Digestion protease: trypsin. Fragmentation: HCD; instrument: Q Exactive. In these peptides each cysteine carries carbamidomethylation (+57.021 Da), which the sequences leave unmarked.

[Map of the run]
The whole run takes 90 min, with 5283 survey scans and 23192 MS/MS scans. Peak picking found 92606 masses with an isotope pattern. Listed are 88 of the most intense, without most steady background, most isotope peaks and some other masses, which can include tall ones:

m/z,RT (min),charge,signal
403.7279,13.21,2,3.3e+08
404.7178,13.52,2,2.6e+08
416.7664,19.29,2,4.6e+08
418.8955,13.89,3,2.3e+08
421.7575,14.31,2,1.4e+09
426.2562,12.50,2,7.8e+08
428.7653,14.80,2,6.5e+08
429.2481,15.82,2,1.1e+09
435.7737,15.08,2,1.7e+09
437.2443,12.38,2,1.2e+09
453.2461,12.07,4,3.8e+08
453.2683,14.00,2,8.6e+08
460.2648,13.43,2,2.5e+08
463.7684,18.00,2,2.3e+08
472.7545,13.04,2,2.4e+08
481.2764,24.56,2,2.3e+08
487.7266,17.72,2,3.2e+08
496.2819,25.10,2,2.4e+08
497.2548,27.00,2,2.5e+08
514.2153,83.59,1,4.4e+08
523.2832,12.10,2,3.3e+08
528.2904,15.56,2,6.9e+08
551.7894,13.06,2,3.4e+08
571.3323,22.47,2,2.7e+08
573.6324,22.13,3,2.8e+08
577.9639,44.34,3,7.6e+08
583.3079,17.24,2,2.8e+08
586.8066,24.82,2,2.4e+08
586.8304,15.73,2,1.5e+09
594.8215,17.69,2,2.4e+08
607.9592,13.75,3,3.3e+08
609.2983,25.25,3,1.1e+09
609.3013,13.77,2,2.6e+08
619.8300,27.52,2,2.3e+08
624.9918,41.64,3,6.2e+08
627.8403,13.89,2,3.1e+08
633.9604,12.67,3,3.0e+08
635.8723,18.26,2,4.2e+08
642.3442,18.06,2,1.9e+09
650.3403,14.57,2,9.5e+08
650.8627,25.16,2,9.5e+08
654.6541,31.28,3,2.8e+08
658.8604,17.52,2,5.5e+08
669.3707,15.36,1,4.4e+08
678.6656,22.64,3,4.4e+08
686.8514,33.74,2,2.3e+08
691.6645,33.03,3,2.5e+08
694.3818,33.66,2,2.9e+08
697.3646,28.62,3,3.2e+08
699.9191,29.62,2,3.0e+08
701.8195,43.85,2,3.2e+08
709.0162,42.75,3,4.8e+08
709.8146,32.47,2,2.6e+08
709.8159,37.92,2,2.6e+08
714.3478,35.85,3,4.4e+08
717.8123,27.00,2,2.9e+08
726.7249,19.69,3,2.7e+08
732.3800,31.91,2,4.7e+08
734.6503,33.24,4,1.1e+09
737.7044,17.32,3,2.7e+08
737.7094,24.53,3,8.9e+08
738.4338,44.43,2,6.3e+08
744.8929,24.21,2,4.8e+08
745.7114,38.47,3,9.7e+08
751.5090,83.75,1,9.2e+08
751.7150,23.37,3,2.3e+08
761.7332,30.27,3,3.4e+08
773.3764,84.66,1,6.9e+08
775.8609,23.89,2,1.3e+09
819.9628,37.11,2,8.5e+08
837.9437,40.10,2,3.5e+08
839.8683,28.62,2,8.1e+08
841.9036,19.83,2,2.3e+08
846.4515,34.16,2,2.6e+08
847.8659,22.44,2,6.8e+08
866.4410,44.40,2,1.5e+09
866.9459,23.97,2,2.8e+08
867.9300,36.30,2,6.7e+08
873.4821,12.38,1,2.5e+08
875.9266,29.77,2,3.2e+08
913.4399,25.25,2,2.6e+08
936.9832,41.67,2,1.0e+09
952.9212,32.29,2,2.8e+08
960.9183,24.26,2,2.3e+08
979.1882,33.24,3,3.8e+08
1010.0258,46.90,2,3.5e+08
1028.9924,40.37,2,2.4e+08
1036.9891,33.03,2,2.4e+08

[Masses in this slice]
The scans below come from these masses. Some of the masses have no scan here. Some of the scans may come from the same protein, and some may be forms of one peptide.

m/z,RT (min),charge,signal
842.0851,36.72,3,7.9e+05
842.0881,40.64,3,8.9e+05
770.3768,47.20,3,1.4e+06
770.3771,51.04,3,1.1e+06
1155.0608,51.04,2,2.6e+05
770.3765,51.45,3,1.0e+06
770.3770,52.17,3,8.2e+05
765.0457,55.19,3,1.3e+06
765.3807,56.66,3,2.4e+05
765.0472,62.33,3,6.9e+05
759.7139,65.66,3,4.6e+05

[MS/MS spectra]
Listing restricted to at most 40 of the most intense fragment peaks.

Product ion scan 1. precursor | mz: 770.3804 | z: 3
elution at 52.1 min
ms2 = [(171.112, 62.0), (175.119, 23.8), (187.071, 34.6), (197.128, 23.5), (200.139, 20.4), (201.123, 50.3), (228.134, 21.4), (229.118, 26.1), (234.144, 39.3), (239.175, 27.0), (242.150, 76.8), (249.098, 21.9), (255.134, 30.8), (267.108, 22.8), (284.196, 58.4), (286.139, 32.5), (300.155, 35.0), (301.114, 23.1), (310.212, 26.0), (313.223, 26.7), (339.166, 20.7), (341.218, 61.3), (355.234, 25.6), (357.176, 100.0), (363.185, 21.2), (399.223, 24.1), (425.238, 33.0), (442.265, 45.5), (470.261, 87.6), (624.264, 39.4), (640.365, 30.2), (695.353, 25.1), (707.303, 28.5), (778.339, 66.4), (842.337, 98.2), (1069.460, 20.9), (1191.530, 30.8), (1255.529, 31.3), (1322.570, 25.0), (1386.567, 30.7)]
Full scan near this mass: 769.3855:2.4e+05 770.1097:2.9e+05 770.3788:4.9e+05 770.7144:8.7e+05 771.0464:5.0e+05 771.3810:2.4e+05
Interpreted peaks: 234.144 (y2 +SK), 363.185 (y3 +E), 624.264 (y5 +NM(ox)), 842.337 (y7 +AM(ox)), 1069.460 (y9 +NL), 1255.529 (y11 +GE), 1386.567 (y12 +M), 187.071 (b2 +AD), 300.155 (b3 +I), 357.176 (b4 +G), 470.261 (b5 +L), 640.365 (b7 +IG), 707.303 (y6-CH4SO), 778.339 (y7-CH4SO), 1191.530 (y11-CH4SO), 1322.570 (y12-CH4SO), 339.166 (b4-H2O), 442.265 (a5), 242.150 (internal-GLA), 284.196 (internal-IGL), 286.139 (internal-DIG), 301.114 (internal-GEN), 341.218 (internal-GLIG), 355.234 (internal-IGLA), 399.223 (internal-DIGL)
ID: ADIGLIGLAVMGENLAM(ox)NM(ox)ESK, 99%
Protein: 6-phosphogluconate dehydrogenase, decarboxylating (gnd, L7VV64, Thermoclostridium stercorarium)

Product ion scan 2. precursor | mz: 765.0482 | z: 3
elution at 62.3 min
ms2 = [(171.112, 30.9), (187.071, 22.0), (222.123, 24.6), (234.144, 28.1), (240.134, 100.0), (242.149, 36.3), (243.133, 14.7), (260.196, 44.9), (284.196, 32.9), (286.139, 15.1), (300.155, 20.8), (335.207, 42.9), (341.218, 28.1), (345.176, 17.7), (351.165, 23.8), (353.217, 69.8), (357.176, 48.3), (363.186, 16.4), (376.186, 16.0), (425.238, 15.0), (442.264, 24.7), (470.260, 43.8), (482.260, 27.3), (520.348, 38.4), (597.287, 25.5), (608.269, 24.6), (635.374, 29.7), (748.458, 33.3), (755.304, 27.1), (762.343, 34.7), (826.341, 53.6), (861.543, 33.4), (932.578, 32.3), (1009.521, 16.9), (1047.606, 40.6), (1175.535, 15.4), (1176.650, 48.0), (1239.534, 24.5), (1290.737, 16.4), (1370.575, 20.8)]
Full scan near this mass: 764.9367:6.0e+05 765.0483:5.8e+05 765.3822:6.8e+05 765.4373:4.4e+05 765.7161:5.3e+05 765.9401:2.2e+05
Compared with scan 1, this peptide measures about 16.00 Da lighter. Shared peaks include that scan's b2, b3, b4, b5, y2 and y3. Shifted by that mass: that scan's y5 to 608.269, y7 to 826.341, y11 to 1239.534, y12 to 1370.575.
Interpreted peaks: 234.144 (y2 +SK), 363.186 (y3 +E), 608.269 (y5 +NM), 755.304 (y6 +M(ox)), 826.341 (y7 +A), 1239.534 (y11), 1370.575 (y12 +M), 187.071 (b2 +AD), 300.155 (b3 +I), 357.176 (b4 +G), 470.260 (b5 +L), 345.176 (y3-H2O), 762.343 (y7-CH4SO), 1175.535 (y11-CH4SO), 442.264 (a5), 242.149 (internal-GLA), 284.196 (internal-IGL), 286.139 (internal-DIG), 341.218 (internal-GLIG)
ID: ADIGLIGLAVMGENLAM(ox)NMESK, 98%
Protein: 6-phosphogluconate dehydrogenase, decarboxylating (gnd, L7VV64, Thermoclostridium stercorarium)

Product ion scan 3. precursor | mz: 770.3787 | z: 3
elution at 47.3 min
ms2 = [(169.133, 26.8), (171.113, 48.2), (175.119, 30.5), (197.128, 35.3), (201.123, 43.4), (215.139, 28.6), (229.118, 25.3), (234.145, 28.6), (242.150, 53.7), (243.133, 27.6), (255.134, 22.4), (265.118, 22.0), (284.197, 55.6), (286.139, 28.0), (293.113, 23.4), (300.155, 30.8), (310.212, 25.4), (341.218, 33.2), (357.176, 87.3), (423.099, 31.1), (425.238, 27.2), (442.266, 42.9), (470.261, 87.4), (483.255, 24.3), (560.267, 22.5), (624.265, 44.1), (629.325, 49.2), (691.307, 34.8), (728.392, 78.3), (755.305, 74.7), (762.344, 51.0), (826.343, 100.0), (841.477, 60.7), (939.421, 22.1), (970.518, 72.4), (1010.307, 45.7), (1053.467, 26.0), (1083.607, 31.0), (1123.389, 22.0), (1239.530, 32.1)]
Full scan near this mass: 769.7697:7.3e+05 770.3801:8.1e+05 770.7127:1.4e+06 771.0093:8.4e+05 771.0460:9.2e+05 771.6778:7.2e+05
Same precursor as scan 1, but 5 min earlier. A modification may sit on another residue here, which would move the fragments between the two sites. Shared peaks include scan 1's b3, b4, b5, y2 and y5.
Interpreted peaks: 234.145 (y2 +SK), 624.265 (y5 +NM(ox)E), 755.305 (y6 +M), 826.343 (y7 +A), 939.421 (y8 +L), 1053.467 (y9 +N), 1239.530 (y11 +GE), 300.155 (b3 +ADI), 357.176 (b4 +G), 470.261 (b5 +L), 560.267 (y5-CH4SO), 691.307 (y6-CH4SO), 762.344 (y7-CH4SO), 442.266 (a5), 242.150 (internal-GLA), 284.197 (internal-IGL), 286.139 (internal-DIG), 341.218 (internal-GLIG)
ID: ADIGLIGLAVM(ox)GENLAMNM(ox)ESK, 90%
Protein: 6-phosphogluconate dehydrogenase, decarboxylating (gnd, L7VV64, Thermoclostridium stercorarium)

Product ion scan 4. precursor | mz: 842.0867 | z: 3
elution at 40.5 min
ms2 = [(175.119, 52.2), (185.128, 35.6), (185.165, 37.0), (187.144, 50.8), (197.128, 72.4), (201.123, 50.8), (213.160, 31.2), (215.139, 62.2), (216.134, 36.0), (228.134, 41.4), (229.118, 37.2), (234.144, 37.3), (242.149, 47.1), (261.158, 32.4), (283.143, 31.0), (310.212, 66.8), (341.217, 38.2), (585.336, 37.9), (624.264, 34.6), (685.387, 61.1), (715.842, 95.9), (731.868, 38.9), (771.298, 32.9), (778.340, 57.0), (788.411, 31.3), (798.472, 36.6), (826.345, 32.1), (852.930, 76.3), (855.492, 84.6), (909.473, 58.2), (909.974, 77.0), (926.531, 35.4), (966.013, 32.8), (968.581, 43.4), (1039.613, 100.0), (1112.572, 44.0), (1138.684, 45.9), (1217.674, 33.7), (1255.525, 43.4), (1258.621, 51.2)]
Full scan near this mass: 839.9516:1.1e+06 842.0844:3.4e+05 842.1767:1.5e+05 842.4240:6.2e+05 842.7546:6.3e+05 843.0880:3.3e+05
Relative to scan 1, the neutral mass is about 215.12 Da heavier. The peaks in common include that scan's y2, y5 and y11. Moved by the same mass: scan 1's b5 to 685.387 (b7 here), b7 to 855.492 (b9 here).
Interpreted peaks: 234.144 (y2 +SK), 624.264 (y5 +NM(ox)E), 771.298 (y6 +M(ox)), 1255.525 (y11), 216.134 (b2 +SK), 685.387 (b7), 798.472 (b8 +I), 855.492 (b9 +G), 968.581 (b10 +L), 1039.613 (b11 +A), 1138.684 (b12 +V), 778.340 (y7-CH4SO), 242.149 (internal-GLA), 341.217 (internal-GLIG)
ID: SKADIGLIGLAVMGENLAM(ox)NM(ox)ESK, 85%; another sequence or form, 15%
Protein: 6-phosphogluconate dehydrogenase, decarboxylating (gnd, L7VV64, Thermoclostridium stercorarium)

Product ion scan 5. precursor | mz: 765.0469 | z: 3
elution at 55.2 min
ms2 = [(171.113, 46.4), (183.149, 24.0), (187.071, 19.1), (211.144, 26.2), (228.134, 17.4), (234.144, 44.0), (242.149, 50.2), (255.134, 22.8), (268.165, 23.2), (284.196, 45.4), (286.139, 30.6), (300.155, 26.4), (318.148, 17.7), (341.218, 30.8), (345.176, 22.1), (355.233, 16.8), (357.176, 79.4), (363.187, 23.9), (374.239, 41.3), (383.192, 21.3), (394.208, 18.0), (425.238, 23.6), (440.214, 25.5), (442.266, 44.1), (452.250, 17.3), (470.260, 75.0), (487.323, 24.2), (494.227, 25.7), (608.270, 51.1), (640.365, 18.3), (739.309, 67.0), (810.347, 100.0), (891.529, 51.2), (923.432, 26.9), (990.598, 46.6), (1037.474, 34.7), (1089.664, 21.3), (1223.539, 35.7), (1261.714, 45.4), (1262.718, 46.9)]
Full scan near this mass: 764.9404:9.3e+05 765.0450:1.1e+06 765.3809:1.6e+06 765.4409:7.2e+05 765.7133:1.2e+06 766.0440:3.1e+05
The same precursor as scan 2, but 7 min earlier. A modification may sit on another residue here, which would move the fragments between the two sites. Recurring here: that scan's b2, b3, b4, b5, y2, y3 and y5.
Interpreted peaks: 234.144 (y2 +SK), 363.187 (y3 +E), 494.227 (y4 +M), 608.270 (y5 +N), 739.309 (y6 +M), 810.347 (y7 +A), 923.432 (y8 +L), 1037.474 (y9 +N), 1223.539 (y11 +GE), 187.071 (b2 +AD), 300.155 (b3 +I), 357.176 (b4 +G), 470.260 (b5 +L), 640.365 (b7 +IG), 345.176 (y3-H2O), 452.250 (b5-H2O), 442.266 (a5), 171.113 (internal-IG), 228.134 (internal-NL), 242.149 (internal-GLA), 284.196 (internal-IGL), 286.139 (internal-DIG), 318.148 (internal-AVM(ox)), 341.218 (internal-GLIG), 355.233 (internal-IGLA)
ID: ADIGLIGLAVM(ox)GENLAMNMESK, 99%
Protein: 6-phosphogluconate dehydrogenase, decarboxylating (gnd, L7VV64, Thermoclostridium stercorarium)

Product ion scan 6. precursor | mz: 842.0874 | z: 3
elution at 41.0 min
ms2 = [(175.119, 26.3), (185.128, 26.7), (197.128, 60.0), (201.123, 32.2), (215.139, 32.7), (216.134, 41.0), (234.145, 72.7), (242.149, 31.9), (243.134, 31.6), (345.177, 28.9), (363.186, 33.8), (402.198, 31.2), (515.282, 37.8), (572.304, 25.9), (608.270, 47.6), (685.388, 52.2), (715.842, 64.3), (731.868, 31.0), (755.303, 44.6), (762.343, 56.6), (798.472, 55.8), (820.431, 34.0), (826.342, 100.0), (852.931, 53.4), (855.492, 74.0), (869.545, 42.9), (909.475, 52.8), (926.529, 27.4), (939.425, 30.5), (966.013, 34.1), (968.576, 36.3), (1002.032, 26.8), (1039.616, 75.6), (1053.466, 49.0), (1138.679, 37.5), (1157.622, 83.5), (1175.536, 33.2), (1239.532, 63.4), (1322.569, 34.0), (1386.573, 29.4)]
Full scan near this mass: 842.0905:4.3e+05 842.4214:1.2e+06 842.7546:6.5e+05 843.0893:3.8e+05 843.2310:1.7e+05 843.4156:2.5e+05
The same precursor as scan 4 and at about the same time. A modification may sit on another residue here, which would move the fragments between the two sites. The peaks in common include that scan's b2, b7, b8, b9, b10, b11, b12 and y2.
Interpreted peaks: 234.145 (y2 +SK), 363.186 (y3 +E), 608.270 (y5 +NM), 755.303 (y6 +M(ox)), 826.342 (y7 +A), 939.425 (y8 +L), 1053.466 (y9 +N), 1239.532 (y11 +GE), 1386.573 (y12 +M(ox)), 216.134 (b2 +SK), 402.198 (b4 +AD), 515.282 (b5 +I), 572.304 (b6 +G), 685.388 (b7 +L), 798.472 (b8 +I), 855.492 (b9 +G), 968.576 (b10 +L), 1039.616 (b11 +A), 1138.679 (b12 +V), 345.177 (y3-H2O), 762.343 (y7-CH4SO), 1175.536 (y11-CH4SO), 1322.569 (y12-CH4SO), 185.128 (internal-LA), 242.149 (internal-GLA)
ID: SKADIGLIGLAVM(ox)GENLAM(ox)NMESK, 95%
Protein: 6-phosphogluconate dehydrogenase, decarboxylating (gnd, L7VV64, Thermoclostridium stercorarium)

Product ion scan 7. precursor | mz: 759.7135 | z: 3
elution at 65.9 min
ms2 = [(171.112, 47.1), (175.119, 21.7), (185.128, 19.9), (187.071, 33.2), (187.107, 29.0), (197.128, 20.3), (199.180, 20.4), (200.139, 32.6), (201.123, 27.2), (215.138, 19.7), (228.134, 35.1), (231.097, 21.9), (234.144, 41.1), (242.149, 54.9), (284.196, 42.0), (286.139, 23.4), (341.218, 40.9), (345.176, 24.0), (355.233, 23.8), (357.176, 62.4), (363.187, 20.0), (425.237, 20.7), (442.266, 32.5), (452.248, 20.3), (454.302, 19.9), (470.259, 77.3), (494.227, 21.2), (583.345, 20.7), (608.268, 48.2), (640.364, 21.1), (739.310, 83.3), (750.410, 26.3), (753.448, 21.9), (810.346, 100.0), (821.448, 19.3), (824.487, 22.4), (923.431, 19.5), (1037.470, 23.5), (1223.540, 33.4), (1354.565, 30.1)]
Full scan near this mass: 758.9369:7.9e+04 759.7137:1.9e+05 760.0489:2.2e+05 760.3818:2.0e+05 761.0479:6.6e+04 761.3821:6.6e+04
Relative to scan 5, this peptide measures about 16.00 Da lighter. Recurring here: that scan's y3, y4, y5, y6, y7, y8, y9 and y11.
Interpreted peaks: 234.144 (y2 +SK), 363.187 (y3 +E), 494.227 (y4 +M), 608.268 (y5 +N), 739.310 (y6 +M), 810.346 (y7 +A), 923.431 (y8 +L), 1037.470 (y9 +N), 1223.540 (y11 +GE), 1354.565 (y12 +M), 187.071 (b2 +AD), 357.176 (b4 +IG), 470.259 (b5 +L), 583.345 (b6 +I), 640.364 (b7 +G), 753.448 (b8 +L), 824.487 (b9 +A), 345.176 (y3-H2O), 452.248 (b5-H2O), 442.266 (a5), 171.112 (internal-IG), 185.128 (internal-LA), 200.139 (internal-NL-CO), 228.134 (internal-NL), 242.149 (internal-GLA), 284.196 (internal-IGL), 286.139 (internal-DIG), 341.218 (internal-GLIG), 355.233 (internal-IGLA)
ID: ADIGLIGLAVMGENLAMNMESK, 99%
Protein: 6-phosphogluconate dehydrogenase, decarboxylating (gnd, L7VV64, Thermoclostridium stercorarium)

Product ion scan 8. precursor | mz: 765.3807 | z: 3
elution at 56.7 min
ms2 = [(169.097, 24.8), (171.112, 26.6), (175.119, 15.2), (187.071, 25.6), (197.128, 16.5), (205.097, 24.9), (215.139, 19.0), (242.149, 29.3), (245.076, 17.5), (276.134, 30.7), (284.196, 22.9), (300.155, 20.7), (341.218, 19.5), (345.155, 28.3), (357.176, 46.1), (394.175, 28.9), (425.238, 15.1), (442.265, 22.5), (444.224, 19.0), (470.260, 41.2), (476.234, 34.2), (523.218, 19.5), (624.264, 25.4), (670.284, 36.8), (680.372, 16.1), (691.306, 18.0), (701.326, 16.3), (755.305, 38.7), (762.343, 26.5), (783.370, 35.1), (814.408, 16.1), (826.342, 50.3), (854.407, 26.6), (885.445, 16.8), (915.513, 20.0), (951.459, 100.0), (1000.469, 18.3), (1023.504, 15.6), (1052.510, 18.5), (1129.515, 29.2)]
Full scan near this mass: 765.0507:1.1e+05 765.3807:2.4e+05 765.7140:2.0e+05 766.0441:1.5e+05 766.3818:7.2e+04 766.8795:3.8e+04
Interpreted peaks: 624.264 (y5), 755.305 (y6 +M), 826.342 (y7 +A), 187.071 (b2 +AD), 300.155 (b3 +I), 357.176 (b4 +G), 470.260 (b5 +L), 691.306 (y6-CH4SO), 762.343 (y7-CH4SO), 442.265 (a5), 242.149 (internal-GLA), 284.196 (internal-IGL), 341.218 (internal-GLIG)
ID: ADIGLIGLAVMGENLAMNM(ox)ESK with an M+1 precursor, 85%; another sequence or form, 15%
Protein: 6-phosphogluconate dehydrogenase, decarboxylating (gnd, L7VV64, Thermoclostridium stercorarium)

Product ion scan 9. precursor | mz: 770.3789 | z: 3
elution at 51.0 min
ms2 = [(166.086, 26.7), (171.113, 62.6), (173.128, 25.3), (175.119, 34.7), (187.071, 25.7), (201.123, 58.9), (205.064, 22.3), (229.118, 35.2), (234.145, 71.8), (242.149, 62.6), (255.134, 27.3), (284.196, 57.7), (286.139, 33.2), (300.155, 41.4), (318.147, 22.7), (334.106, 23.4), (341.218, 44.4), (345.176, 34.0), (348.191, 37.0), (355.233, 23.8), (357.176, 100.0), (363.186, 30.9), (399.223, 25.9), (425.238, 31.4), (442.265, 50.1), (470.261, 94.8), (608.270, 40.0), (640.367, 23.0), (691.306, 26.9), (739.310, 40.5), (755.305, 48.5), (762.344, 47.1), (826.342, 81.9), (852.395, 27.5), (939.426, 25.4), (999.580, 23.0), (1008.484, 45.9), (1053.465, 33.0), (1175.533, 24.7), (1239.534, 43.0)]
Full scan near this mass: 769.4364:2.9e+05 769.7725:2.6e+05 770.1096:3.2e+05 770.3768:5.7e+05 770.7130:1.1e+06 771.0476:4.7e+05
Same precursor as scan 3, but 4 min later. A modification may sit on another residue here, which would move the fragments between the two sites. The peaks in common include that scan's b4, b5, y2, y6, y7, y8, y9 and y11.
Interpreted peaks: 234.145 (y2 +SK), 363.186 (y3 +E), 608.270 (y5 +NM), 755.305 (y6 +M(ox)), 826.342 (y7 +A), 939.426 (y8 +L), 1053.465 (y9 +N), 1239.534 (y11 +GE), 187.071 (b2 +AD), 300.155 (b3 +I), 357.176 (b4 +G), 470.261 (b5 +L), 640.367 (b7 +IG), 345.176 (y3-H2O), 691.306 (y6-CH4SO), 762.344 (y7-CH4SO), 1175.533 (y11-CH4SO), 442.265 (a5), 171.113 (internal-IG), 201.123 (internal-DI-CO), 205.064 (internal-M(ox)G), 229.118 (internal-DI), 242.149 (internal-GLA), 284.196 (internal-IGL), 286.139 (internal-DIG), 318.147 (internal-AVM(ox)), 334.106 (internal-M(ox)GE), 341.218 (internal-GLIG), 355.233 (internal-IGLA), 399.223 (internal-DIGL)
ID: ADIGLIGLAVM(ox)GENLAM(ox)NMESK, 95%
Protein: 6-phosphogluconate dehydrogenase, decarboxylating (gnd, L7VV64, Thermoclostridium stercorarium)

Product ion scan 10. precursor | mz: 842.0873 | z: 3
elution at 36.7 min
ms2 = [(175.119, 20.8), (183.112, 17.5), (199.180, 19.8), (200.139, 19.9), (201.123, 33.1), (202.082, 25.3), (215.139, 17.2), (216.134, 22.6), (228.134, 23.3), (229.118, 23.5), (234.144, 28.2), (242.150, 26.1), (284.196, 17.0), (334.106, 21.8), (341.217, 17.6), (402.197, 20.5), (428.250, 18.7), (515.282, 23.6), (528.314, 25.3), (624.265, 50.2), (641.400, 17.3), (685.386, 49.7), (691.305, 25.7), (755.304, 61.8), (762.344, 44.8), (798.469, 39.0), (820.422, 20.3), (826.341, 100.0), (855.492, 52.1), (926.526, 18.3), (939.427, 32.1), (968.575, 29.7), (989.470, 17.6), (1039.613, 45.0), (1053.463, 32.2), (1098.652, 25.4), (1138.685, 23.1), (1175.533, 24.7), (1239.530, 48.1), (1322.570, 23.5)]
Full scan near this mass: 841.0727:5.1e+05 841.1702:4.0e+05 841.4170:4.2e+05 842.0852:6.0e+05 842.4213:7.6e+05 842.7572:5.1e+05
Same precursor as scan 6, but 4 min earlier. A modification may sit on another residue here, which would move the fragments between the two sites. Recurring here: scan 6's b11, b12, y2, y6, y7, y8, y9 and y11.
Interpreted peaks: 234.144 (y2 +SK), 624.265 (y5 +NM(ox)E), 755.304 (y6 +M), 826.341 (y7 +A), 939.427 (y8 +L), 1053.463 (y9 +N), 1239.530 (y11 +GE), 216.134 (b2 +SK), 402.197 (b4 +AD), 515.282 (b5 +I), 685.386 (b7 +GL), 798.469 (b8 +I), 855.492 (b9 +G), 428.250 (b9^2+), 968.575 (b10 +L), 1039.613 (b11 +A), 1138.685 (b12 +V), 691.305 (y6-CH4SO), 762.344 (y7-CH4SO), 989.470 (y9-CH4SO), 1175.533 (y11-CH4SO), 1322.570 (y12-CH4SO), 200.139 (internal-KA), 201.123 (internal-DI-CO), 228.134 (internal-NL), 229.118 (internal-DI), 242.150 (internal-GLA), 284.196 (internal-IGL), 334.106 (internal-M(ox)GE), 341.217 (internal-GLIG)
ID: SKADIGLIGLAVM(ox)GENLAMNM(ox)ESK, 98%
Protein: 6-phosphogluconate dehydrogenase, decarboxylating (gnd, L7VV64, Thermoclostridium stercorarium)

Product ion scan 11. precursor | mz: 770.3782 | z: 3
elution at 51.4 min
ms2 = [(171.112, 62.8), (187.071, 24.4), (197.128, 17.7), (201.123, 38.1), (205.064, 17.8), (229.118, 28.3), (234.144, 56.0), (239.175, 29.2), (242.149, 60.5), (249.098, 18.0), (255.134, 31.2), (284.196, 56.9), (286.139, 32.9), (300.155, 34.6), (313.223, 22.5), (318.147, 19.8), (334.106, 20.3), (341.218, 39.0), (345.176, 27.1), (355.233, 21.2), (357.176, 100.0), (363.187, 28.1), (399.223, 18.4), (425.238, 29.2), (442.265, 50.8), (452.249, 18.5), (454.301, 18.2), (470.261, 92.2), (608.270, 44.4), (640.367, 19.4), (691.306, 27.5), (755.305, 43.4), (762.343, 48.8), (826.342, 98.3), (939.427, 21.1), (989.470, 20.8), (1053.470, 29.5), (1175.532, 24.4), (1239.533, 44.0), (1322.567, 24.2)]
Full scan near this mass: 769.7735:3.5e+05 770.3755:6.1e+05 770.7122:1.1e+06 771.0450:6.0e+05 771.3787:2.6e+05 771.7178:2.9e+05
Same precursor as scan 3, but 4 min later. A modification may sit on another residue here, which would move the fragments between the two sites. Shared peaks include scan 3's b4, b5, y2, y6, y7, y8, y9 and y11.
Interpreted peaks: 234.144 (y2 +SK), 363.187 (y3 +E), 608.270 (y5 +NM), 755.305 (y6 +M(ox)), 826.342 (y7 +A), 939.427 (y8 +L), 1053.470 (y9 +N), 1239.533 (y11 +GE), 187.071 (b2 +AD), 300.155 (b3 +I), 357.176 (b4 +G), 470.261 (b5 +L), 640.367 (b7 +IG), 345.176 (y3-H2O), 691.306 (y6-CH4SO), 762.343 (y7-CH4SO), 989.470 (y9-CH4SO), 1175.532 (y11-CH4SO), 1322.567 (y12-CH4SO), 452.249 (b5-H2O), 442.265 (a5), 171.112 (internal-IG), 201.123 (internal-DI-CO), 205.064 (internal-M(ox)G), 229.118 (internal-DI), 242.149 (internal-GLA), 284.196 (internal-IGL), 286.139 (internal-DIG), 318.147 (internal-AVM(ox)), 334.106 (internal-M(ox)GE), 341.218 (internal-GLIG), 355.233 (internal-IGLA), 399.223 (internal-DIGL)
ID: ADIGLIGLAVM(ox)GENLAM(ox)NMESK, 98%
Protein: 6-phosphogluconate dehydrogenase, decarboxylating (gnd, L7VV64, Thermoclostridium stercorarium)

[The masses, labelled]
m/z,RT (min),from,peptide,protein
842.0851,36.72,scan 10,SKADIGLIGLAVM(ox)GENLAMNM(ox)ESK,gnd
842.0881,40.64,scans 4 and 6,SKADIGLIGLAVM(ox)GENLAM(ox)NMESK,gnd
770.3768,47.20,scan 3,ADIGLIGLAVM(ox)GENLAMNM(ox)ESK,gnd
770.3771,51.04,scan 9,ADIGLIGLAVM(ox)GENLAM(ox)NMESK,gnd
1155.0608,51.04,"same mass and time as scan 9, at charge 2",ADIGLIGLAVM(ox)GENLAM(ox)NMESK,gnd
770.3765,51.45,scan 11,ADIGLIGLAVM(ox)GENLAM(ox)NMESK,gnd
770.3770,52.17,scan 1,ADIGLIGLAVMGENLAM(ox)NM(ox)ESK,gnd
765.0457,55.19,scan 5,ADIGLIGLAVM(ox)GENLAMNMESK,gnd
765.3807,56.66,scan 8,ADIGLIGLAVMGENLAMNM(ox)ESK with an M+1 precursor,gnd
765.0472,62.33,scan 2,ADIGLIGLAVMGENLAM(ox)NMESK,gnd
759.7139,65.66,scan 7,ADIGLIGLAVMGENLAMNMESK,gnd

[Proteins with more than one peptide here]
- Scans 1, 2, 3, 4, 5, 6, 7, 8, 9, 10 and 11: 2 peptides of 6-phosphogluconate dehydrogenase, decarboxylating (gnd, L7VV64, Thermoclostridium stercorarium). These scans cover residues 2-25 of its 483 residues.